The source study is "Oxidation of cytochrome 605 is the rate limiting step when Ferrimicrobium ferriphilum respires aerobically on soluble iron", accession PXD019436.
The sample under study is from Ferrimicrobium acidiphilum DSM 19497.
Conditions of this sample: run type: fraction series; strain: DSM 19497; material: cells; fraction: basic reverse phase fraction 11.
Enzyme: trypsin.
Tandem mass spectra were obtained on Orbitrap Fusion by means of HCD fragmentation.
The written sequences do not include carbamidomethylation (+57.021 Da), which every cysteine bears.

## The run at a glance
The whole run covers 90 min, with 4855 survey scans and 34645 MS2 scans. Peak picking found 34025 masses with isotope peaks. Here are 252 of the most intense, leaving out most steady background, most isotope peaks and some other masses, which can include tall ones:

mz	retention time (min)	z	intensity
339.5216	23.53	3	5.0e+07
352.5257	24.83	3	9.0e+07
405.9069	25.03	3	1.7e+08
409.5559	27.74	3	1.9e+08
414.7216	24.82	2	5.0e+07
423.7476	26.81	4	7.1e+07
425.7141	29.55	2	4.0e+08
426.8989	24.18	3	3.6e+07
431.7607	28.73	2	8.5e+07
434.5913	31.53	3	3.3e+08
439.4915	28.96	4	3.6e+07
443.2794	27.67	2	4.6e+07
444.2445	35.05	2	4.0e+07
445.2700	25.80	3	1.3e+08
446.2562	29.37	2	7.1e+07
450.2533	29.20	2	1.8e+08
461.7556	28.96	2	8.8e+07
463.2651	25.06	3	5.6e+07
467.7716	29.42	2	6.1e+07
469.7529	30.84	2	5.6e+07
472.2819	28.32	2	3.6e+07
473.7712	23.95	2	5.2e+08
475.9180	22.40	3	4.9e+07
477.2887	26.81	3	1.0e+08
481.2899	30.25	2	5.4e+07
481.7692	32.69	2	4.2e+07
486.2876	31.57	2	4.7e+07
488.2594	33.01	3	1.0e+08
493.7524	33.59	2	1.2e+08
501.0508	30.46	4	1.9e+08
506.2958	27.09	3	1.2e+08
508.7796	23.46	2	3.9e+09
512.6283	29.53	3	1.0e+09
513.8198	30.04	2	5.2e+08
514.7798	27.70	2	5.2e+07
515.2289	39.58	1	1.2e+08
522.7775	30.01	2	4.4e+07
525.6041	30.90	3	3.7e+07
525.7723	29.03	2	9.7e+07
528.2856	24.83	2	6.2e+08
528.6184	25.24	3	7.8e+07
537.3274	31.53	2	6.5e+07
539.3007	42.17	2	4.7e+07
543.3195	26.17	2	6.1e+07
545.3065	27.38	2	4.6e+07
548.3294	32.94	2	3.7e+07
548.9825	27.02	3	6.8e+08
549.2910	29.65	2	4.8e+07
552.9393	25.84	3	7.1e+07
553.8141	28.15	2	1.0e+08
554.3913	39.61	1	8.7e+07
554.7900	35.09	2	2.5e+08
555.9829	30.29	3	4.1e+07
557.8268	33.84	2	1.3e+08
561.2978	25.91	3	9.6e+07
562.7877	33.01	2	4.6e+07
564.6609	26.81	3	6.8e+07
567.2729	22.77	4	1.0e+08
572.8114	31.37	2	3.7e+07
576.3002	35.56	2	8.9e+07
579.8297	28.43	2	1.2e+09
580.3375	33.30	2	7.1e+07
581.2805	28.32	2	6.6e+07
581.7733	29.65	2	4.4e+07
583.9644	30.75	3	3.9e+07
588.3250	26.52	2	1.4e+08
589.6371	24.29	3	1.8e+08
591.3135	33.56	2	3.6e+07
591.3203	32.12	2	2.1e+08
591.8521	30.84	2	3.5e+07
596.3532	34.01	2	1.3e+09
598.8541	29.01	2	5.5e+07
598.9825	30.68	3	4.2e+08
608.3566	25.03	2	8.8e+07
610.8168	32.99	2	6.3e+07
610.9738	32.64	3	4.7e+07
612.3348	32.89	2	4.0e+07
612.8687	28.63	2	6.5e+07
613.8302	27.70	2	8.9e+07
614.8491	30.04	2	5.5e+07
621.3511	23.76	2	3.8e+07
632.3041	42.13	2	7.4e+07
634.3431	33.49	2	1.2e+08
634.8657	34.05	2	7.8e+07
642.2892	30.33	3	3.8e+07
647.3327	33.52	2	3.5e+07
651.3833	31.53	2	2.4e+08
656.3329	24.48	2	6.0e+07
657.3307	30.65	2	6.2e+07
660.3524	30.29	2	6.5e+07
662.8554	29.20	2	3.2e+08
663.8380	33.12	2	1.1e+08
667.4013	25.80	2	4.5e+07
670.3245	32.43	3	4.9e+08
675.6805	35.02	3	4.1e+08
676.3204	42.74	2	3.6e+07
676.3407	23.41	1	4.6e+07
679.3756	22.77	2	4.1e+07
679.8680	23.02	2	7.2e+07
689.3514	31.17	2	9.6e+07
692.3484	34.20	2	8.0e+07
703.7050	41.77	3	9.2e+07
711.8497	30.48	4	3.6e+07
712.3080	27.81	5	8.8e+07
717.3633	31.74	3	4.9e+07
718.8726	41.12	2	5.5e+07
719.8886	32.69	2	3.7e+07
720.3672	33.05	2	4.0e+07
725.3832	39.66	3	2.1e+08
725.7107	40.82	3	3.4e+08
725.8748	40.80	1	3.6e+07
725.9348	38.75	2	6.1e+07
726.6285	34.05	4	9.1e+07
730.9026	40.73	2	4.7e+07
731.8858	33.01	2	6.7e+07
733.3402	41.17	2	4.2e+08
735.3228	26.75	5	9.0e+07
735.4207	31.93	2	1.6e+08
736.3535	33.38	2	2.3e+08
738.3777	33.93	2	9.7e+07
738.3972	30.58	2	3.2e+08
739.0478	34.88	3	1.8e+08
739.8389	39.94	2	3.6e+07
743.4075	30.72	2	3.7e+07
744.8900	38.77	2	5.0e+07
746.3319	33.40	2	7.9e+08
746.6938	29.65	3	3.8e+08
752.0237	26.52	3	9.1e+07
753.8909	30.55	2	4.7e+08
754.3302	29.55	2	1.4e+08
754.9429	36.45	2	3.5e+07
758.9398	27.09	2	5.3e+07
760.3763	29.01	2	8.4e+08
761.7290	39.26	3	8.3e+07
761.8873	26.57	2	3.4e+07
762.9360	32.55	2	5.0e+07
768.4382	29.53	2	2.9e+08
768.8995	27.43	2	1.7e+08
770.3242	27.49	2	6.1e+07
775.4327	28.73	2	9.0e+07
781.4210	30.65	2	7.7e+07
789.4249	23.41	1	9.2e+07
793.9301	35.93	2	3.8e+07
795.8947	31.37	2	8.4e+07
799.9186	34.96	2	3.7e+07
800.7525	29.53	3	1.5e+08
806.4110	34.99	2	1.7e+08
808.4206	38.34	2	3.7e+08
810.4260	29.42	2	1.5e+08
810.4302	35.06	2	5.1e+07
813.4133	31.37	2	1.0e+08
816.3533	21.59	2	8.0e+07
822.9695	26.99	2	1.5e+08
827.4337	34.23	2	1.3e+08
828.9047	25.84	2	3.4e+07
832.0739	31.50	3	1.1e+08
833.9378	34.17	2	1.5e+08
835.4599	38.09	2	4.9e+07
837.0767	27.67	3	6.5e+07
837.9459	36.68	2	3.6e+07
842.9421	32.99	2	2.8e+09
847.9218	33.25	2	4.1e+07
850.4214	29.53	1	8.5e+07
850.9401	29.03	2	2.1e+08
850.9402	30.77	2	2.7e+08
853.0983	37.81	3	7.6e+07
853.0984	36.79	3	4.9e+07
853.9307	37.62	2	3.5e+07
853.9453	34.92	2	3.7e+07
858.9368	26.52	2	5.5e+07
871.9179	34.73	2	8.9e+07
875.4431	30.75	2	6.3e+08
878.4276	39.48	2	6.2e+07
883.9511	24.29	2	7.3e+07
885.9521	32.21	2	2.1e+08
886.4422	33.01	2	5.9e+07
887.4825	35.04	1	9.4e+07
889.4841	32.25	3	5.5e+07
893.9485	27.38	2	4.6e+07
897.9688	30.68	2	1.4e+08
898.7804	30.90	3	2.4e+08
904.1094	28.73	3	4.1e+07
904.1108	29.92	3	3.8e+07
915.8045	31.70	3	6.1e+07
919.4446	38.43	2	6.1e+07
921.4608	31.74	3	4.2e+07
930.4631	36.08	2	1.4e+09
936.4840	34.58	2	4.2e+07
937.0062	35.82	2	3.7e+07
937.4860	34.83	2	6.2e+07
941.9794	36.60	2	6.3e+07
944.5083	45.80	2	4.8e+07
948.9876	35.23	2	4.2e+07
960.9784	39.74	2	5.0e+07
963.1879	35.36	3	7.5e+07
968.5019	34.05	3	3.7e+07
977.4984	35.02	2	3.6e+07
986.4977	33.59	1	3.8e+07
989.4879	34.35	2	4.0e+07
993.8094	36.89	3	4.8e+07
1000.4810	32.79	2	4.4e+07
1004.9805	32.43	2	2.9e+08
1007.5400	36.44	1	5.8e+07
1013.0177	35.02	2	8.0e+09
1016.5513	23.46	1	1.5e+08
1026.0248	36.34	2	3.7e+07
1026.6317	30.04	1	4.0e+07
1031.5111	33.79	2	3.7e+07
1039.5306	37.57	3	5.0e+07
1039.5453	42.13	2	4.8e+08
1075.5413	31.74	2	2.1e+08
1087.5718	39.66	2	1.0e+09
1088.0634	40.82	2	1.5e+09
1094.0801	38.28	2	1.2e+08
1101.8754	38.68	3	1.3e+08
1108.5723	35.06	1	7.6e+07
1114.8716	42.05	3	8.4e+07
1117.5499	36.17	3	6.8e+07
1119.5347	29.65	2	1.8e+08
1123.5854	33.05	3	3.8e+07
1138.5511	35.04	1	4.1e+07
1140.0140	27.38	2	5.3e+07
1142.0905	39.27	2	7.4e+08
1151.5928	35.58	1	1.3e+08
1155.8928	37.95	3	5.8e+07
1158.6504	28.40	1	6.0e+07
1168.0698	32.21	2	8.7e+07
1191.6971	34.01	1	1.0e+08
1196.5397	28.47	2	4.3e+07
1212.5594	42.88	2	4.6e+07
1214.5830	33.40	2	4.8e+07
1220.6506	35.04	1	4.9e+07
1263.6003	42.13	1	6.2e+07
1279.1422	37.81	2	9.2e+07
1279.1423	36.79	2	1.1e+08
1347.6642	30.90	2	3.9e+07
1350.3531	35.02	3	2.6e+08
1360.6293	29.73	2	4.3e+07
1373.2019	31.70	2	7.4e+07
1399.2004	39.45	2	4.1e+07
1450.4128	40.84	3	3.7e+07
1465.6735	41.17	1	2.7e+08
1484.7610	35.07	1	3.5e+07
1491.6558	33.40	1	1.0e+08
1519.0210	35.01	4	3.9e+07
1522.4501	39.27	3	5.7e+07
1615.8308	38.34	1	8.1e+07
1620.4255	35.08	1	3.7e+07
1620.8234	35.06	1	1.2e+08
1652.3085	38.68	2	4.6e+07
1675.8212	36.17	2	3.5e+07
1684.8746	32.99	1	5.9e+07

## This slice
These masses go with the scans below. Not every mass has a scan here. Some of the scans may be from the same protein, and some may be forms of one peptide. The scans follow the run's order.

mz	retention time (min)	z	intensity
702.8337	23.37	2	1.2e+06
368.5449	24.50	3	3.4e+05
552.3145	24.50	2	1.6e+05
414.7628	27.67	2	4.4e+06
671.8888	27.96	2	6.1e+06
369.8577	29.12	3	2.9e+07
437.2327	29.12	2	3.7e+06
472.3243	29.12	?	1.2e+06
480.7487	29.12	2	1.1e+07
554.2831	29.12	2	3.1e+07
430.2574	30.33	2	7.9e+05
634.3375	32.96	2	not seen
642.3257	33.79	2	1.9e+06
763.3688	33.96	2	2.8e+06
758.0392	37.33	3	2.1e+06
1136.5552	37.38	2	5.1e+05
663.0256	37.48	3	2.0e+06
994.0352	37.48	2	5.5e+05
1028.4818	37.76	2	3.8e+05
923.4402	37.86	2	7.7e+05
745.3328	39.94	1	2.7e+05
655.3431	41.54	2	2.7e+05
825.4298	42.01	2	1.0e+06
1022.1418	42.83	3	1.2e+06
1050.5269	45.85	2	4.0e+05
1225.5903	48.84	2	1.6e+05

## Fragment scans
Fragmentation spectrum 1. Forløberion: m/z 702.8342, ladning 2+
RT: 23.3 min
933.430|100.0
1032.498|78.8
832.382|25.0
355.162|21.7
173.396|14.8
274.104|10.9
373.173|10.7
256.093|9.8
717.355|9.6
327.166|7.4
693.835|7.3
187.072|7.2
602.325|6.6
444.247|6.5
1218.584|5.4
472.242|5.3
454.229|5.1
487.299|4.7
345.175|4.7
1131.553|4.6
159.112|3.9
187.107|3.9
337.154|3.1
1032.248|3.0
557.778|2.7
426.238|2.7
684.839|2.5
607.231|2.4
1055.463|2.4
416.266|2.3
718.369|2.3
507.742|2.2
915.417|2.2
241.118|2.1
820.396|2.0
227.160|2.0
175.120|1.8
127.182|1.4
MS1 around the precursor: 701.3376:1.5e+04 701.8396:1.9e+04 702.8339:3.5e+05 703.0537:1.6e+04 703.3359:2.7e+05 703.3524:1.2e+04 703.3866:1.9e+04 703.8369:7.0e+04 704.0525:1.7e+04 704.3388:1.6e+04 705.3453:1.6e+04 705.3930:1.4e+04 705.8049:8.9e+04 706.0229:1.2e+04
Fragment assignments: 175.120 -> y1 +R, 416.266 -> y3 +QL, 487.299 -> y4 +A, 602.325 -> y5 +D, 717.355 -> y6 +D, 832.382 -> y7 +D, 933.430 -> y8 +T, 1032.498 -> y9 +V, 187.072 -> b2 +GE, 274.104 -> b3 +S, 373.173 -> b4 +V, 472.242 -> b5 +V, 915.417 -> y8-H2O, 507.742 -> y9-H2O^2+, 557.778 -> y10-NH3^2+, 256.093 -> b3-H2O, 355.162 -> b4-H2O, 454.229 -> b5-H2O, 345.175 -> a4, 444.247 -> a5, 693.835 -> prec-H2O^2+, 159.112 -> int. SV-CO, 187.107 -> int. SV
Top candidate: GESVVTDDDAQLR
Confidence in the match: almost certain

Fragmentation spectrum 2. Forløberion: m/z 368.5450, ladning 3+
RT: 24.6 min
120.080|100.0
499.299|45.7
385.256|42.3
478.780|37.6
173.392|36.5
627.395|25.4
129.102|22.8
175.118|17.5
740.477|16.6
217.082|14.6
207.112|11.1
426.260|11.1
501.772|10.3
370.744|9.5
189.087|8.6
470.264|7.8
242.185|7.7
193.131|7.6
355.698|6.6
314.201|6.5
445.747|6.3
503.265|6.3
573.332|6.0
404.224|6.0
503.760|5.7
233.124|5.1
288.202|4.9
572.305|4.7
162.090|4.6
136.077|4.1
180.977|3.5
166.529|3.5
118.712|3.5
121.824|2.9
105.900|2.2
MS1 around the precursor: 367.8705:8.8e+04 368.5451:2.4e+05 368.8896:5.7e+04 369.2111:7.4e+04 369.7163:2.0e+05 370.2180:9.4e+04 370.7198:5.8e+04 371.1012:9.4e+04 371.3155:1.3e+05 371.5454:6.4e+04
Fragment assignments: 175.118 -> y1 +R, 288.202 -> y2 +L, 385.256 -> y3 +P, 193.131 -> y3^2+, 499.299 -> y4 +N, 627.395 -> y5 +K, 314.201 -> y5^2+, 740.477 -> y6 +L, 370.744 -> y6^2+, 478.780 -> y8^2+ +SE, 426.260 -> y7-H2O^2+, 470.264 -> y8-NH3^2+, 207.112 -> a2, 189.087 -> int. SE-CO, 217.082 -> int. SE, 242.185 -> int. LK, 120.080 -> F immonium
Top candidate: FSELKNPLR
Confidence in the match: almost certain

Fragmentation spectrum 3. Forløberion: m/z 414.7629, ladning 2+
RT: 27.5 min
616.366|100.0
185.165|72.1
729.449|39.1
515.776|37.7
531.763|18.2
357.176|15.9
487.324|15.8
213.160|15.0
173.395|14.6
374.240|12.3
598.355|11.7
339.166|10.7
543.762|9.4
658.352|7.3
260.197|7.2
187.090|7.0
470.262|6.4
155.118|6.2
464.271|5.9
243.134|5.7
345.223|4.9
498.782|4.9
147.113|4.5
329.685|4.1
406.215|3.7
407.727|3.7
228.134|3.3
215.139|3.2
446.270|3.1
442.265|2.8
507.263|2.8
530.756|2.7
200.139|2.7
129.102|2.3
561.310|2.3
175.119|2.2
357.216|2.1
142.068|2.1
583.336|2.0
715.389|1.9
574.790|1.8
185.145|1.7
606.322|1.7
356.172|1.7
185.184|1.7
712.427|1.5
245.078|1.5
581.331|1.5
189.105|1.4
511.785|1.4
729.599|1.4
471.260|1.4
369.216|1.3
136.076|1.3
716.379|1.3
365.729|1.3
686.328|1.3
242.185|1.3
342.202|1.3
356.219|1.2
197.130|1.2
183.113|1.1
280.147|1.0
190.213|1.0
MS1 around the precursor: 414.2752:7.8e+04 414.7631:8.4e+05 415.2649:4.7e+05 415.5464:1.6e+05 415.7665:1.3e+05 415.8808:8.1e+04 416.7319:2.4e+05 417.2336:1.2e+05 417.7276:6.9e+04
Fragment assignments: 147.113 -> y1 +K, 260.197 -> y2 +L, 374.240 -> y3 +N, 487.324 -> y4 +I, 616.366 -> y5 +E, 729.449 -> y6 +I, 213.160 -> b2 +VI, 342.202 -> b3 +E, 129.102 -> y1-H2O, 242.185 -> y2-H2O, 357.216 -> y3-NH3, 598.355 -> y5-H2O, 712.427 -> y6-NH3, 356.219 -> y6-H2O^2+, 185.165 -> a2, 200.139 -> int. IN-CO, 215.139 -> int. IE-CO, 228.134 -> int. IN, 243.134 -> int. IE, 339.166 -> int. EIN-H2O, 357.176 -> int. EIN, 470.262 -> int. IEIN
Top candidate: VIEINLK
Confidence in the match: almost certain

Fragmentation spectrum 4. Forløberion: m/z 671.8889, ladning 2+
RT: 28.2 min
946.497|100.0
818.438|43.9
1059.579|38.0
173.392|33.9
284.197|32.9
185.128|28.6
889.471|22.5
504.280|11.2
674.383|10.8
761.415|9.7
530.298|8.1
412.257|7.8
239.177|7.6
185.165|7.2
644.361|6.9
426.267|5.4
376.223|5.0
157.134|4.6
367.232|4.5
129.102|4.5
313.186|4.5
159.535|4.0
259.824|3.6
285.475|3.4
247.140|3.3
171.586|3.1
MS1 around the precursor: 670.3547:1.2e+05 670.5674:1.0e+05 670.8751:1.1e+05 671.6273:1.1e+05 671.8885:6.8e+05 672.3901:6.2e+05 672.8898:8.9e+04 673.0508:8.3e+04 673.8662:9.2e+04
Fragment assignments: 376.223 -> y4, 504.280 -> y6 +GA, 674.383 -> y8 +GI, 761.415 -> y9 +S, 818.438 -> y10 +G, 889.471 -> y11 +A, 946.497 -> y12 +G, 1059.579 -> y13 +I, 530.298 -> y13^2+, 185.128 -> b2 +AL, 284.197 -> b3 +V, 129.102 -> y1-H2O, 157.134 -> a2, 313.186 -> int. IGAA
Top candidate: ALVIGAGSGIGAASAK
Confidence in the match: almost certain

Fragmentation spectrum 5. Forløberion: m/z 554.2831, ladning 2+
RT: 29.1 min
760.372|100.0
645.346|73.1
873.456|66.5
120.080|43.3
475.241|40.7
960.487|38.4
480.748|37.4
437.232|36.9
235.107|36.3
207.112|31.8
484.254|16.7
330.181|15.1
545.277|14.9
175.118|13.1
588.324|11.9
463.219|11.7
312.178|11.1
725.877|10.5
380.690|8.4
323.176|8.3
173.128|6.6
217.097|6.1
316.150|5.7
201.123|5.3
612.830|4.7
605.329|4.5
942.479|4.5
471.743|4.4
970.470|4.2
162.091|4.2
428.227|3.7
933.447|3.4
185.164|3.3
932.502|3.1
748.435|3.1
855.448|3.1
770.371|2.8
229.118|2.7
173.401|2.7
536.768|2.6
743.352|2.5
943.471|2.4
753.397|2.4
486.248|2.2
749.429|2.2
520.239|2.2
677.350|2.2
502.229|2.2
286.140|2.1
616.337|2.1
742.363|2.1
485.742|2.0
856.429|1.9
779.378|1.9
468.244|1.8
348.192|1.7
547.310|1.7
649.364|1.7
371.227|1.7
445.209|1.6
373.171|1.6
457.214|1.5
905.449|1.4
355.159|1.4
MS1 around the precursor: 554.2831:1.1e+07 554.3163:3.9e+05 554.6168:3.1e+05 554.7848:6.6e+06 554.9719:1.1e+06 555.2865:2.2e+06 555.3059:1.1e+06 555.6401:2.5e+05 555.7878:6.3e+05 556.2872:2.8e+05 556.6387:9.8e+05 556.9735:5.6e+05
Fragment assignments: 175.118 -> y1 +R, 312.178 -> y2 +H, 475.241 -> y3 +Y, 588.324 -> y4 +I, 645.346 -> y5 +G, 323.176 -> y5^2+, 760.372 -> y6 +D, 380.690 -> y6^2+, 873.456 -> y7 +L, 437.232 -> y7^2+, 960.487 -> y8 +S, 480.748 -> y8^2+, 235.107 -> b2 +FS, 348.192 -> b3 +L, 463.219 -> b4 +D, 520.239 -> b5 +G, 933.447 -> b8 +IYH, 742.363 -> y6-H2O, 743.352 -> y6-NH3, 855.448 -> y7-H2O, 856.429 -> y7-NH3, 428.227 -> y7-H2O^2+, 942.479 -> y8-H2O, 943.471 -> y8-NH3, 471.743 -> y8-H2O^2+, 217.097 -> b2-H2O, 330.181 -> b3-H2O, 445.209 -> b4-H2O, 502.229 -> b5-H2O, 207.112 -> a2, 905.449 -> a8, 545.277 -> prec-H2O^2+, 173.128 -> int. SL-CO, 201.123 -> int. SL, 229.118 -> int. LD, 286.140 -> int. LDG, 316.150 -> int. SLD, 373.171 -> int. SLDG, 120.080 -> F immonium
Top candidate: FSLDGIYHR
Confidence in the match: almost certain

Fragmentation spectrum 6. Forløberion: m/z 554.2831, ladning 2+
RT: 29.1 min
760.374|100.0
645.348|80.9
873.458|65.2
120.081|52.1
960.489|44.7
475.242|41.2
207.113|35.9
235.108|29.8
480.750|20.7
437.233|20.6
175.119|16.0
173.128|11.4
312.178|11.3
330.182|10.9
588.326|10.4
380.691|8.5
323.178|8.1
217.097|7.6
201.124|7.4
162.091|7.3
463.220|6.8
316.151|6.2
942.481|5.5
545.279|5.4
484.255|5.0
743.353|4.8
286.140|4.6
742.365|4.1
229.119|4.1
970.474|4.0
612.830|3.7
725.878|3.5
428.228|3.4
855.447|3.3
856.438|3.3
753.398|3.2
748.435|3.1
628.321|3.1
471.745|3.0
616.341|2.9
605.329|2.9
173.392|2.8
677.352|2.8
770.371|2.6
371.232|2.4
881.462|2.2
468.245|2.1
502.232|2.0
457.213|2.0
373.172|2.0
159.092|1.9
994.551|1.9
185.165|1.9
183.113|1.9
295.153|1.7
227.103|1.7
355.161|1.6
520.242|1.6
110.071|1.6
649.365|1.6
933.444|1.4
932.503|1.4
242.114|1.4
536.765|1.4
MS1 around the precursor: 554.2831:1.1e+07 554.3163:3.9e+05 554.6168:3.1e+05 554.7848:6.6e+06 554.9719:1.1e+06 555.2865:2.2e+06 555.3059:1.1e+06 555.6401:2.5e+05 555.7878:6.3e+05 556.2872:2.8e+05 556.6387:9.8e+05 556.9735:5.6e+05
The same precursor as scan 5 and at about the same time. Shared peaks include scan 5's y5, y5^2+, y6, y6^2+, y7, y7^2+, y8 and y8^2+.
Fragment assignments: 175.119 -> y1 +R, 312.178 -> y2 +H, 475.242 -> y3 +Y, 588.326 -> y4 +I, 645.348 -> y5 +G, 323.178 -> y5^2+, 760.374 -> y6 +D, 380.691 -> y6^2+, 873.458 -> y7 +L, 437.233 -> y7^2+, 960.489 -> y8 +S, 480.750 -> y8^2+, 235.108 -> b2 +FS, 463.220 -> b4 +LD, 520.242 -> b5 +G, 933.444 -> b8 +IYH, 295.153 -> y2-NH3, 628.321 -> y5-NH3, 742.365 -> y6-H2O, 743.353 -> y6-NH3, 855.447 -> y7-H2O, 856.438 -> y7-NH3, 428.228 -> y7-H2O^2+, 942.481 -> y8-H2O, 471.745 -> y8-H2O^2+, 217.097 -> b2-H2O, 330.182 -> b3-H2O, 502.232 -> b5-H2O, 207.113 -> a2, 545.279 -> prec-H2O^2+, 173.128 -> int. SL-CO, 183.113 -> int. SL-H2O, 201.124 -> int. SL, 229.119 -> int. LD, 286.140 -> int. LDG, 316.151 -> int. SLD, 373.172 -> int. SLDG, 110.071 -> H immonium, 120.081 -> F immonium
Top candidate: FSLDGIYHR
Confidence in the match: almost certain

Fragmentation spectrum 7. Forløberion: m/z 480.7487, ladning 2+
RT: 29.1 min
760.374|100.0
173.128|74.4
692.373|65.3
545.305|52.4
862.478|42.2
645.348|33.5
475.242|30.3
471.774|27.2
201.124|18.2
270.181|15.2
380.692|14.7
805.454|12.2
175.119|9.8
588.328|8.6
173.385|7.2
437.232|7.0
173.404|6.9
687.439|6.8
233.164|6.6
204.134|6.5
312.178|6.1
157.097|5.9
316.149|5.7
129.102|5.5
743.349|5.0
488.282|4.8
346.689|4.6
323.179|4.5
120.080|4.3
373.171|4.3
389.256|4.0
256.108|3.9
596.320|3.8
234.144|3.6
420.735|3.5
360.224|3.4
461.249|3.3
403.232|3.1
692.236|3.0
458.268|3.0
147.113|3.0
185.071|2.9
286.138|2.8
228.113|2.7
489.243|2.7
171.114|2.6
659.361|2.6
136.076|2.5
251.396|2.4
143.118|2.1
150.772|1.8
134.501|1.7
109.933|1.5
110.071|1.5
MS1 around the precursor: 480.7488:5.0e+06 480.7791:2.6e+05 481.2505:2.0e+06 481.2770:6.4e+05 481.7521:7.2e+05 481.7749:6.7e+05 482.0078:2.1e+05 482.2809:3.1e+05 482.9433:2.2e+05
Against scan 5, the neutral mass is about 147.07 Da lighter. The two peak together, so the shorter may have broken off the longer in the ion source. The peaks in common include that scan's y2, y3, y4, y5, y5^2+, y6, y6^2+ and y7^2+. Shifted by that mass: that scan's b3 to 201.124 (b2 here), b4 to 316.149 (b3 here), b5 to 373.171 (b4 here).
Fragment assignments: 175.119 -> y1 +R, 312.178 -> y2 +H, 475.242 -> y3 +Y, 588.328 -> y4 +I, 645.348 -> y5 +G, 323.179 -> y5^2+, 760.374 -> y6 +D, 380.692 -> y6^2+, 437.232 -> y7^2+ +L, 201.124 -> b2 +SL, 316.149 -> b3 +D, 373.171 -> b4 +G, 743.349 -> y6-NH3, 173.128 -> a2, 143.118 -> int. GI-CO, 171.114 -> int. GI, 286.138 -> int. LDG, 110.071 -> H immonium, 136.076 -> Y immonium
Top candidate: SLDGIYHR
Confidence in the match: almost certain

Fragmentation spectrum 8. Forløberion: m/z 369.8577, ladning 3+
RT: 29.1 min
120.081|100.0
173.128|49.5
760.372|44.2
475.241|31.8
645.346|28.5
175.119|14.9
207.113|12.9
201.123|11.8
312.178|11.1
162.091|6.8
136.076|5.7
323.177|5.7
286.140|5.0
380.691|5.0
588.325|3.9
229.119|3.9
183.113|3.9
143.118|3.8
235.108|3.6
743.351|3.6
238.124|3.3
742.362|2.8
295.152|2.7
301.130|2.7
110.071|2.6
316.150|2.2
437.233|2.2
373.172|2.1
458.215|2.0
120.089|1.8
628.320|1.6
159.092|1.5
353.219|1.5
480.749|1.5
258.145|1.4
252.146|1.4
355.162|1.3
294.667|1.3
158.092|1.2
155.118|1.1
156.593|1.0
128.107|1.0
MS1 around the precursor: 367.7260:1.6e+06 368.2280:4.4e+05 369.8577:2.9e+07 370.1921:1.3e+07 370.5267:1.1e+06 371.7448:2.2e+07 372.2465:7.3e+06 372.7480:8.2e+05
The same neutral mass as scan 5, in a different charge state and at about the same time. Recurring here: scan 5's y3, y4, y5, y5^2+, y6, y6^2+, y7^2+ and y8^2+.
Fragment assignments: 175.119 -> y1 +R, 312.178 -> y2 +H, 156.593 -> y2^2+, 475.241 -> y3 +Y, 238.124 -> y3^2+, 588.325 -> y4 +I, 294.667 -> y4^2+, 645.346 -> y5 +G, 323.177 -> y5^2+, 760.372 -> y6 +D, 380.691 -> y6^2+, 437.233 -> y7^2+ +L, 480.749 -> y8^2+ +S, 235.108 -> b2 +FS, 158.092 -> y1-NH3, 295.152 -> y2-NH3, 458.215 -> y3-NH3, 628.320 -> y5-NH3, 742.362 -> y6-H2O, 743.351 -> y6-NH3, 207.113 -> a2, 173.128 -> int. SL-CO, 183.113 -> int. SL-H2O, 201.123 -> int. SL, 229.119 -> int. LD, 286.140 -> int. LDG, 301.130 -> int. YH, 316.150 -> int. SLD, 373.172 -> int. SLDG, 110.071 -> H immonium, 120.081 -> F immonium, 136.076 -> Y immonium
Top candidate: FSLDGIYHR
Confidence in the match: almost certain

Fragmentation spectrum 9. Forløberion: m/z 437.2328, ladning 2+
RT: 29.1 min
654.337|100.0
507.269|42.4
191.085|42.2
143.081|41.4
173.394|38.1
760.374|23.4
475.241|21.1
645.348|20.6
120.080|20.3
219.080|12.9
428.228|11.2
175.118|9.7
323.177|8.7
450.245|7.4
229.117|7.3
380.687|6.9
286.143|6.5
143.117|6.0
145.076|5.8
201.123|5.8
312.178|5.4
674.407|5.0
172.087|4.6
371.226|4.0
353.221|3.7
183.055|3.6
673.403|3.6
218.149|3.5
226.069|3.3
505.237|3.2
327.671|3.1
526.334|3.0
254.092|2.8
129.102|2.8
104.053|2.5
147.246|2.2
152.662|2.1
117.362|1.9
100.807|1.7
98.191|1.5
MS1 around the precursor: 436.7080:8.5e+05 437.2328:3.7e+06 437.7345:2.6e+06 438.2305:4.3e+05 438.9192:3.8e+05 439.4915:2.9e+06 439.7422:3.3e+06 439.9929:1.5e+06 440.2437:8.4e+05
Relative to scan 7, this peptide measures about 87.03 Da lighter. The two peak together, so the shorter may have broken off the longer in the ion source. Shared peaks include scan 7's y1, y2, y3, y5, y5^2+, y6 and y6^2+. Moved by the same mass: scan 7's b3 to 229.117 (b2 here), b4 to 286.143 (b3 here).
Fragment assignments: 175.118 -> y1 +R, 312.178 -> y2 +H, 475.241 -> y3 +Y, 645.348 -> y5 +GI, 323.177 -> y5^2+, 760.374 -> y6 +D, 380.687 -> y6^2+, 229.117 -> b2 +LD, 286.143 -> b3 +G, 201.123 -> a2, 428.228 -> prec-H2O^2+
Top candidate: LDGIYHR
Confidence in the match: almost certain

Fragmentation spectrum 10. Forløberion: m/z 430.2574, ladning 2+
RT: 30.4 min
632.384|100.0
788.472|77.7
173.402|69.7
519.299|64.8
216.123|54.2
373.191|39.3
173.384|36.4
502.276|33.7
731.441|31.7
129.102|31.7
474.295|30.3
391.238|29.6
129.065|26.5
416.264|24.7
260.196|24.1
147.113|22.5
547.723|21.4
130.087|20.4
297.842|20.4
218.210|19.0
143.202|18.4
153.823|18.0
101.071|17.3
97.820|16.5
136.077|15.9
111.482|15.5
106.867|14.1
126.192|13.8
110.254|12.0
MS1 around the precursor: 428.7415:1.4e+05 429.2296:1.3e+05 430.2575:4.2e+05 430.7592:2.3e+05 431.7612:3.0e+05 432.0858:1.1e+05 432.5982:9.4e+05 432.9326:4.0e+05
Fragment assignments: 147.113 -> y1 +K, 260.196 -> y2 +L, 391.238 -> y3 +M, 519.299 -> y4 +Q, 632.384 -> y5 +L, 731.441 -> y6 +V, 788.472 -> y7 +G, 129.065 -> b2 +AG, 129.102 -> y1-H2O, 130.087 -> y1-NH3, 502.276 -> y4-NH3, 101.071 -> a2, 373.191 -> int. LQM
Top candidate: AGVLQMLK
Confidence in the match: almost certain

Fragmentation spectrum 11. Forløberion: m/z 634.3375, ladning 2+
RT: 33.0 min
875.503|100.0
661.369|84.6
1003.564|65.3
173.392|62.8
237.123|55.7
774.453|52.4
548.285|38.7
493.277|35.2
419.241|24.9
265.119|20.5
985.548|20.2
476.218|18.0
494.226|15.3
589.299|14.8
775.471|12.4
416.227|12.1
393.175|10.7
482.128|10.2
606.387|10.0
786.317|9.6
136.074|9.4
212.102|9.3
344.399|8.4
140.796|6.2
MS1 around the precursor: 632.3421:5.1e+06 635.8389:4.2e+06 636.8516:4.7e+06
Fragment assignments: 419.241 -> y3 +PFR, 548.285 -> y4 +E, 661.369 -> y5 +I, 774.453 -> y6 +I, 875.503 -> y7 +T, 1003.564 -> y8 +Q, 265.119 -> b2 +TY, 393.175 -> b3 +Q, 494.226 -> b4 +T, 985.548 -> y8-H2O, 493.277 -> y8-H2O^2+, 476.218 -> b4-H2O, 589.299 -> b5-H2O, 237.123 -> a2, 136.074 -> Y immonium
Top candidate: TYQTIIEPFR
Confidence in the match: almost certain

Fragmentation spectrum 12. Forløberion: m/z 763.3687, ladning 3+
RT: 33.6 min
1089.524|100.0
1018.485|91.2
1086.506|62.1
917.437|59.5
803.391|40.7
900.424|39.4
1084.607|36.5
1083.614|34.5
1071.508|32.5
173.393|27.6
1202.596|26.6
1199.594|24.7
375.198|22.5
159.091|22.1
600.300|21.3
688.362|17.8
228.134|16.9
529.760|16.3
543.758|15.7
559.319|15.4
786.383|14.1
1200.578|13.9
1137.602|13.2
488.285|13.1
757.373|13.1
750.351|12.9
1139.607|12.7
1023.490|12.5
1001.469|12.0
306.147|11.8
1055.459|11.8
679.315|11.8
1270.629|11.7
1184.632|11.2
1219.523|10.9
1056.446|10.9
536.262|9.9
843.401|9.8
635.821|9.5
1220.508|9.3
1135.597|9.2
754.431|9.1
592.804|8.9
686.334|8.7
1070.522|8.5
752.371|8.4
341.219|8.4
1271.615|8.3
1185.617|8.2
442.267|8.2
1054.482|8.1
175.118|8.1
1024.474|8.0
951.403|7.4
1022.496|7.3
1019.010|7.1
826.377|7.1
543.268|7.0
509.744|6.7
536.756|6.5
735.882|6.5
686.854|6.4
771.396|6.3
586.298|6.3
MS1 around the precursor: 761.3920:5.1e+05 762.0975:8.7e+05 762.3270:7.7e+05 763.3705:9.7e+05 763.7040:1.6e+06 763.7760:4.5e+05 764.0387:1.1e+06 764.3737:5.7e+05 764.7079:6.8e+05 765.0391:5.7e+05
Fragment assignments: 175.118 -> y1 +R, 375.198 -> y3 +AE, 488.285 -> y4 +L, 559.319 -> y5 +A, 688.362 -> y6 +E, 803.391 -> y7 +D, 917.437 -> y8 +N, 1018.485 -> y9 +T, 509.744 -> y9^2+, 1089.524 -> y10 +A, 1202.596 -> y11 +L, 786.383 -> b7, 843.401 -> b8 +G, 900.424 -> b9 +G, 1086.506 -> b10 +W, 543.758 -> b10^2+, 1199.594 -> b11 +L, 600.300 -> b11^2+, 1270.629 -> b12 +A, 635.821 -> b12^2+, 686.334 -> b13^2+ +T, 1001.469 -> y9-NH3, 1071.508 -> y10-H2O, 536.262 -> y10-H2O^2+, 536.756 -> y10-NH3^2+, 592.804 -> y11-H2O^2+, 826.377 -> b8-NH3, 1135.597 -> b11-CH4SO, 757.373 -> prec-H2O^3+, 228.134 -> int. NI, 159.091 -> W immonium
Top candidate: KDPM(+15.99)ANIGGWLATNDEALAER
Confidence in the match: almost certain

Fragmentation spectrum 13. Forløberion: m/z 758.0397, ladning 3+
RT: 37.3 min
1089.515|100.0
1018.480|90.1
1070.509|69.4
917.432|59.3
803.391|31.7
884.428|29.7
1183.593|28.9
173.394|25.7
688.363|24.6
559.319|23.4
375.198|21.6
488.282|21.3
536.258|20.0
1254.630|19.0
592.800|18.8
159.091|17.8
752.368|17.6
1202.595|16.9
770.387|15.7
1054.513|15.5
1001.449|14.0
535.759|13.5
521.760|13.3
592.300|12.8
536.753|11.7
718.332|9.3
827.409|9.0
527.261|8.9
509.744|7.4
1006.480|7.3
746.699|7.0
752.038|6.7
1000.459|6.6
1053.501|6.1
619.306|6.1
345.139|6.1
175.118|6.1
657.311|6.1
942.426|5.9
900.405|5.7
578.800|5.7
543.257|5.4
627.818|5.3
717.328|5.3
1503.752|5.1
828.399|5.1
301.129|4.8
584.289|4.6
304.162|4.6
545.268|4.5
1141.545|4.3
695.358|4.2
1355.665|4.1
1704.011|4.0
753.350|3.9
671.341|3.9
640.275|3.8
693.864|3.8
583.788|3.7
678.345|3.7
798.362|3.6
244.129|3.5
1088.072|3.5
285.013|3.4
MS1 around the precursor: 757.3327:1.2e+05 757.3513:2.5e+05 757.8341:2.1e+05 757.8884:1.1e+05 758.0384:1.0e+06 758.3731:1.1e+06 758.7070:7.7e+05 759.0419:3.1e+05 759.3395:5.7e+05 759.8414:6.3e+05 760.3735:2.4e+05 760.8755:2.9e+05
Relative to scan 12, this peptide measures about 15.99 Da lighter. Shared peaks include scan 12's y5, y6, y7, y8, y9, y9^2+, y10 and y11. Shifted by that mass, divided by the ion's charge: scan 12's b7 to 770.387, b8 to 827.409, b9 to 884.428, b10 to 1070.509, b10^2+ to 535.759.
Fragment assignments: 175.118 -> y1 +R, 304.162 -> y2 +E, 375.198 -> y3 +A, 488.282 -> y4 +L, 559.319 -> y5 +A, 688.363 -> y6 +E, 803.391 -> y7 +D, 917.432 -> y8 +N, 1018.480 -> y9 +T, 509.744 -> y9^2+, 1089.515 -> y10 +A, 545.268 -> y10^2+, 1202.595 -> y11 +L, 244.129 -> b2 +KD, 543.257 -> b5 +PMA, 770.387 -> b7 +NI, 827.409 -> b8 +G, 884.428 -> b9 +G, 1070.509 -> b10 +W, 535.759 -> b10^2+, 1183.593 -> b11 +L, 592.300 -> b11^2+, 1254.630 -> b12 +A, 627.818 -> b12^2+, 1355.665 -> b13 +T, 678.345 -> b13^2+, 671.341 -> y6-NH3, 900.405 -> y8-NH3, 1001.449 -> y9-NH3, 536.258 -> y10-H2O^2+, 536.753 -> y10-NH3^2+, 592.800 -> y11-H2O^2+, 1006.480 -> y19-NH3^2+, 640.275 -> b6-NH3, 583.788 -> b11-NH3^2+, 619.306 -> b12-NH3^2+, 752.038 -> prec-H2O^3+, 752.368 -> prec-NH3^3+, 301.129 -> int. GGW, 527.261 -> int. PMANI, 584.289 -> int. PMANIG, 159.091 -> W immonium
Top candidate: KDPMANIGGWLATNDEALAER
Confidence in the match: almost certain

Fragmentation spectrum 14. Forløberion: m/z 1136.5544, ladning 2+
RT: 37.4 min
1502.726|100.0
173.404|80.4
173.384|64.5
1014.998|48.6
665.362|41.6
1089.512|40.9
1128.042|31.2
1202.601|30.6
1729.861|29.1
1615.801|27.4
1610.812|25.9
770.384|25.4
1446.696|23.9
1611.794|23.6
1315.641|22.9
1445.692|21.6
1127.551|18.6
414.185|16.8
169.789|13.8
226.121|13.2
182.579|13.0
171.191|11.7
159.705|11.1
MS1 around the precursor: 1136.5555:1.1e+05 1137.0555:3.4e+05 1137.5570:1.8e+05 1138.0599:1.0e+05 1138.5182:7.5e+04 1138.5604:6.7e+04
Same neutral mass as scan 13, in a different charge state and at about the same time. Recurring here: scan 13's b7, y10 and y11.
Fragment assignments: 1089.512 -> y10, 1202.601 -> y11 +L, 1445.692 -> y13 +GW, 1502.726 -> y14 +G, 1615.801 -> y15 +I, 1729.861 -> y16 +N, 1014.998 -> y19^2+ +PMA, 770.384 -> b7, 226.121 -> b2-H2O, 1127.551 -> prec-H2O^2+, 1128.042 -> prec-NH3^2+, 1446.696 -> y13 iso1
Top candidate: KDPMANIGGWLATNDEALAER
Confidence in the match: highly likely

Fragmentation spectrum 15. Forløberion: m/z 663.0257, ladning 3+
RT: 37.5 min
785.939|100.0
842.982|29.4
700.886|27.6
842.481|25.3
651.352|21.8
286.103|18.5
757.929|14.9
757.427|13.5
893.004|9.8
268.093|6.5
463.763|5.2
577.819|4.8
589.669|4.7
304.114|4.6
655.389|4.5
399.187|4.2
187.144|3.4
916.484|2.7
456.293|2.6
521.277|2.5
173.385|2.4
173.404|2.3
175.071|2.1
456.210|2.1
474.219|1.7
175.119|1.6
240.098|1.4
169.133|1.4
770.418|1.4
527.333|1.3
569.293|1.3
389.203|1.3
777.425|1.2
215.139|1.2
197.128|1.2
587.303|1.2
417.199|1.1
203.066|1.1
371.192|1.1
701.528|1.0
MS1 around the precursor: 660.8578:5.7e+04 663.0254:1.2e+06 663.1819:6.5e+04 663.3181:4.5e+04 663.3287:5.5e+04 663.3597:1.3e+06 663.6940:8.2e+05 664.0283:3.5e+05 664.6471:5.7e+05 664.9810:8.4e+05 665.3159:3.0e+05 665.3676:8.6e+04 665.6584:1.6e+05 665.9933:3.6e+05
Fragment assignments: 175.119 -> y1 +R, 456.293 -> y4 +PLA, 527.333 -> y5 +A, 655.389 -> y6 +Q, 770.418 -> y7 +D, 463.763 -> y8^2+ +R, 521.277 -> y9^2+ +D, 577.819 -> y10^2+ +L, 651.352 -> y11^2+ +F, 700.886 -> y12^2+ +V, 757.427 -> y13^2+ +L, 785.939 -> y14^2+ +G, 842.481 -> y15^2+ +I, 893.004 -> y16^2+ +T, 203.066 -> b2 +DS, 304.114 -> b3 +T, 417.199 -> b4 +I, 474.219 -> b5 +G, 587.303 -> b6 +L, 777.425 -> y14-NH3^2+, 286.103 -> b3-H2O, 399.187 -> b4-H2O, 456.210 -> b5-H2O, 569.293 -> b6-H2O, 175.071 -> a2, 389.203 -> a4, 187.144 -> int. TI-CO, 197.128 -> int. TI-H2O, 215.139 -> int. TI, 757.929 -> y13^2+ iso1, 842.982 -> y15^2+ iso1
Top candidate: DSTIGLVFLDRDQAPLAR
Confidence in the match: almost certain

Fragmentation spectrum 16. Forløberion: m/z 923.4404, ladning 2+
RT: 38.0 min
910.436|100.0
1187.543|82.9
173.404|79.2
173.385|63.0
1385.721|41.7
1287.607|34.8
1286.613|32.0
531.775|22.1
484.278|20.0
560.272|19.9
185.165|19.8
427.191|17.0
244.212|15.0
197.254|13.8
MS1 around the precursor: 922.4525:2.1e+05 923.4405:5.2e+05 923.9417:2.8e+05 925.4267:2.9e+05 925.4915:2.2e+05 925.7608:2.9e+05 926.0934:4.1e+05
Fragment assignments: 910.436 -> y7, 1187.543 -> y9 +NY, 1286.613 -> y10 +V, 560.272 -> b5, 185.165 -> a2, 1287.607 -> y10 iso1
Top candidate: VLDTMVNYPEFNEFK
Confidence in the match: about even

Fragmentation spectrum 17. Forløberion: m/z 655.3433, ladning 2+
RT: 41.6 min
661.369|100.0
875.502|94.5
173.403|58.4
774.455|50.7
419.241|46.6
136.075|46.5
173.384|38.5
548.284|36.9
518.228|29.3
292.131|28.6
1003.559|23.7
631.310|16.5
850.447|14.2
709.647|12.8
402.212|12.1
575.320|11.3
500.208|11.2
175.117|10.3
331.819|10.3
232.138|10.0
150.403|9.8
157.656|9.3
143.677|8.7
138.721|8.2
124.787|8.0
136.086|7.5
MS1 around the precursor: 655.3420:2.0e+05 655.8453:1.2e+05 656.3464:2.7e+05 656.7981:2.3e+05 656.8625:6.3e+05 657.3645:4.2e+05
Relative to scan 11, the neutral mass is about 42.01 Da heavier. Recurring here: that scan's y3, y4, y5, y6, y7 and y8.
Fragment assignments: 175.117 -> y1 +R, 419.241 -> y3 +PF, 548.284 -> y4 +E, 661.369 -> y5 +I, 774.455 -> y6 +I, 875.502 -> y7 +T, 1003.559 -> y8 +Q, 402.212 -> y3-NH3, 518.228 -> b4-H2O, 631.310 -> b5-H2O, 292.131 -> int. YQ, 136.075 -> Y immonium
Top candidate: (+42.01)-TYQTIIEPFR
Confidence in the match: almost certain

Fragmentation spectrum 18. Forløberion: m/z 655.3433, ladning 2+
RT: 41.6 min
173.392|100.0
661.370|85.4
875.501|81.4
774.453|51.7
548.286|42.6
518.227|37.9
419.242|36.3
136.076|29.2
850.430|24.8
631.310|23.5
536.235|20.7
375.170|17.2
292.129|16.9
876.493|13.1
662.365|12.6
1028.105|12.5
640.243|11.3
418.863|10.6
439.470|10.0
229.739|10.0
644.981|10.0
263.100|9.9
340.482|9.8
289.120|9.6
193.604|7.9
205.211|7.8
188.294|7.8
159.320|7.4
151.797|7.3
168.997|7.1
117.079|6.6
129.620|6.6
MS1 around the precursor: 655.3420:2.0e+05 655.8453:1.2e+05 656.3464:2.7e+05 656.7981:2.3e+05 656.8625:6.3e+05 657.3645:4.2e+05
The same precursor as scan 17 and at about the same time. Shared peaks include scan 17's y3, y4, y5, y6 and y7.
Fragment assignments: 419.242 -> y3 +PFR, 548.286 -> y4 +E, 661.370 -> y5 +I, 774.453 -> y6 +I, 875.501 -> y7 +T, 536.235 -> b4, 289.120 -> b2-H2O, 518.227 -> b4-H2O, 631.310 -> b5-H2O, 292.129 -> int. YQ, 136.076 -> Y immonium
Top candidate: (+42.01)-TYQTIIEPFR
Confidence in the match: almost certain

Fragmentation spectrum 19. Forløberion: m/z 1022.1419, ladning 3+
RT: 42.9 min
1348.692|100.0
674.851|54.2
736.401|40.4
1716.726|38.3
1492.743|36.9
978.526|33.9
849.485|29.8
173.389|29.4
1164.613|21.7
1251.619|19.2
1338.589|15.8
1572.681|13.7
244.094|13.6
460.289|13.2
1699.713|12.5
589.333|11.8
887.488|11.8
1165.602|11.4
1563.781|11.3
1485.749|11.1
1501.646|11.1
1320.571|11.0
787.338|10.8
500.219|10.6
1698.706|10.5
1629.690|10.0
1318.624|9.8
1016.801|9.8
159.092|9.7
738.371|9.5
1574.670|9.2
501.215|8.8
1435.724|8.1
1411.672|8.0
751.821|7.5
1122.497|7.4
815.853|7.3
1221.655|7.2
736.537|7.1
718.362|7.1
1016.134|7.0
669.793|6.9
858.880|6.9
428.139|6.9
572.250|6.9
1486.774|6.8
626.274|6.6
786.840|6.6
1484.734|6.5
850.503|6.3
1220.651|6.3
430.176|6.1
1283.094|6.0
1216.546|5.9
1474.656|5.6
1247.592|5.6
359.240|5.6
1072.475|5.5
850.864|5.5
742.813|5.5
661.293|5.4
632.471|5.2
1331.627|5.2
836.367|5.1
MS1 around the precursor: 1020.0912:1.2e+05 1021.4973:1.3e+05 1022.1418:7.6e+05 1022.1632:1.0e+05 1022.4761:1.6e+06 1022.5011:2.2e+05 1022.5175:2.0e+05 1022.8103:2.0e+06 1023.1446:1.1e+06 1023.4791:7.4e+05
Fragment assignments: 359.240 -> y3 +AIR, 460.289 -> y4 +T, 589.333 -> y5 +E, 736.401 -> y6 +F, 849.485 -> y7 +I, 978.526 -> y8 +E, 1164.613 -> y9 +W, 1348.692 -> y11 +PS, 674.851 -> y11^2+, 1435.724 -> y12 +S, 718.362 -> y12^2+, 1492.743 -> y13 +G, 1563.781 -> y14 +A, 244.094 -> b2 +DQ, 430.176 -> b3 +W, 501.215 -> b4 +A, 572.250 -> b5 +A, 1122.497 -> b10, 626.274 -> b11^2+ +E, 1338.589 -> b12 +S, 669.793 -> b12^2+, 1501.646 -> b13 +Y, 1572.681 -> b14 +A, 786.840 -> b14^2+, 1629.690 -> b15 +G, 1716.726 -> b16 +S, 858.880 -> b16^2+, 738.371 -> y13-NH3^2+, 1320.571 -> b12-H2O, 742.813 -> b13-NH3^2+, 1698.706 -> b16-H2O, 1699.713 -> b16-NH3, 1016.134 -> prec-H2O^3+, 500.219 -> int. PSWE, 159.092 -> W immonium, 787.338 -> b14^2+ iso1
Top candidate: DQWAAIQHGDESYAGSPSWEIFETAIR
Confidence in the match: almost certain

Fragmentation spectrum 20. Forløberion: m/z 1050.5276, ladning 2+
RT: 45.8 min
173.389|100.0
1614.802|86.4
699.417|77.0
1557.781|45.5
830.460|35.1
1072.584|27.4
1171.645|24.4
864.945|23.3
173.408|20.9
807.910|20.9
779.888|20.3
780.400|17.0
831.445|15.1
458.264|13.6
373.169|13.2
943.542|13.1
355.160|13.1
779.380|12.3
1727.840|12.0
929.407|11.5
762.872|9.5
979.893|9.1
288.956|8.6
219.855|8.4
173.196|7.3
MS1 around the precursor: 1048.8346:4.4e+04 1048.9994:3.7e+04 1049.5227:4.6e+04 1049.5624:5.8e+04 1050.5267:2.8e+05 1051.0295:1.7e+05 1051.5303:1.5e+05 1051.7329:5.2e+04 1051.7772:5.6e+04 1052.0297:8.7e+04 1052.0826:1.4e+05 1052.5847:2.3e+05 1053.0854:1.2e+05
Fragment assignments: 699.417 -> y7, 830.460 -> y8 +M, 943.542 -> y9 +L, 1072.584 -> y10 +E, 1171.645 -> y11 +V, 1557.781 -> y14 +PCE, 1614.802 -> y15 +G, 807.910 -> y15^2+, 373.169 -> b4, 929.407 -> b9, 355.160 -> b4-H2O
Top candidate: N(+0.98)GSLLGPCEVELMPVASLGR
Confidence in the match: highly likely

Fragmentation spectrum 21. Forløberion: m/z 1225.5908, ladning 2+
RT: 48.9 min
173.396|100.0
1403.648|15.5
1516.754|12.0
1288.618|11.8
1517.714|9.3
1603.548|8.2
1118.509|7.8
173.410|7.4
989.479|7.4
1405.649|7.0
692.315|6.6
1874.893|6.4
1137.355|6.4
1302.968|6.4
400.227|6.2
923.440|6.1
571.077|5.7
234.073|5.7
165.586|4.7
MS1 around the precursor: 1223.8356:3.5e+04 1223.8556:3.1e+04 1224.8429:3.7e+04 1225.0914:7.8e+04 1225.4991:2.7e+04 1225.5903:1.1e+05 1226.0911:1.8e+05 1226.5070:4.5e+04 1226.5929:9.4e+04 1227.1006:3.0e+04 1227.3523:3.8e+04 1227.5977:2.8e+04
Fragment assignments: 400.227 -> y3 +PQR, 989.479 -> y7, 1118.509 -> y8 +E, 1288.618 -> y10 +GL, 1403.648 -> y11 +D, 1516.754 -> y12 +L, 692.315 -> b6
Top candidate: ITQYADELLDGLEELEW(+31.99)PQR
Confidence in the match: less likely

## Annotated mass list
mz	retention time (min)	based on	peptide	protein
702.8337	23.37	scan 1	GESVVTDDDAQLR	Flavin reductase like domain protein (A0A0D8FRQ9)
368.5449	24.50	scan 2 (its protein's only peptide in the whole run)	FSELKNPLR	skfE (rests on one peptide)
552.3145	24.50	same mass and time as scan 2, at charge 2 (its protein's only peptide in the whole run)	FSELKNPLR	skfE (rests on one peptide)
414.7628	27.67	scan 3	VIEINLK	fabG4
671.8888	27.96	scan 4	ALVIGAGSGIGAASAK	fabG4
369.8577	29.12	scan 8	FSLDGIYHR	Permease for cytosine/purine, uracil, thiamine, allantoin (A0A0D8FXL2)
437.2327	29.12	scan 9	LDGIYHR	Permease for cytosine/purine, uracil, thiamine, allantoin (A0A0D8FXL2)
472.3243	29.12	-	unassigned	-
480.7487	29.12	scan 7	SLDGIYHR	Permease for cytosine/purine, uracil, thiamine, allantoin (A0A0D8FXL2)
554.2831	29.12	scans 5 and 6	FSLDGIYHR	Permease for cytosine/purine, uracil, thiamine, allantoin (A0A0D8FXL2)
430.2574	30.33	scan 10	AGVLQMLK	fabG4
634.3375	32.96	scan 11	TYQTIIEPFR	tpl
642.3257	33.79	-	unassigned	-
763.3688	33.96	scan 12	KDPM(+15.99)ANIGGWLATNDEALAER	tpl
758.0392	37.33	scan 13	KDPMANIGGWLATNDEALAER	tpl
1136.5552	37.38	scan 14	KDPMANIGGWLATNDEALAER	tpl
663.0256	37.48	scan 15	DSTIGLVFLDRDQAPLAR	Flavin reductase like domain protein (A0A0D8FRQ9)
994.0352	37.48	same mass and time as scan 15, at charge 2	DSTIGLVFLDRDQAPLAR	Flavin reductase like domain protein (A0A0D8FRQ9)
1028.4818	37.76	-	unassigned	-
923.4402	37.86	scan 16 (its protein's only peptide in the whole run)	VLDTMVNYPEFNEFK (uncertain)	DSBA-like thioredoxin domain protein (A0A0D8FY52), if the peptide is right (rests on one peptide)
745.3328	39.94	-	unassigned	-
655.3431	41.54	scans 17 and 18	(+42.01)-TYQTIIEPFR	tpl
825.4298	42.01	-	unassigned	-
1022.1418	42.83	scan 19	DQWAAIQHGDESYAGSPSWEIFETAIR	tpl
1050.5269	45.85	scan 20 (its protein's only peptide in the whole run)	N(+0.98)GSLLGPCEVELMPVASLGR	murD (rests on one peptide)
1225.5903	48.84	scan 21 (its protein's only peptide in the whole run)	ITQYADELLDGLEELEW(+31.99)PQR (only a guess)	leuS, if the peptide is right (rests on one peptide)

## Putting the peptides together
- Scans 1 and 15: 2 peptides of Flavin reductase like domain protein (FEAC_24370, A0A0D8FRQ9). These scans cover residues 2-14 and 70-87 of its 172 residues.
- Scans 3, 4 and 10: 3 peptides of 3-oxoacyl-[acyl-carrier-protein] reductase FabG (fabG4, A0A0D8FQT8). These scans cover residues 15-30, 108-114 and 158-165 of its 256 residues.
- Scans 5, 6, 7, 8 and 9: 3 peptides of Permease for cytosine/purine, uracil, thiamine, allantoin (FEAC_11380, A0A0D8FXL2). These scans cover residues 395-403 of its 487 residues.
- Scans 11, 12, 13, 14, 17, 18 and 19: 3 peptides of Tyrosine phenol-lyase (tpl, A0A0D8FQH8). These scans cover residues 2-11, 61-87 and 258-278 of its 459 residues.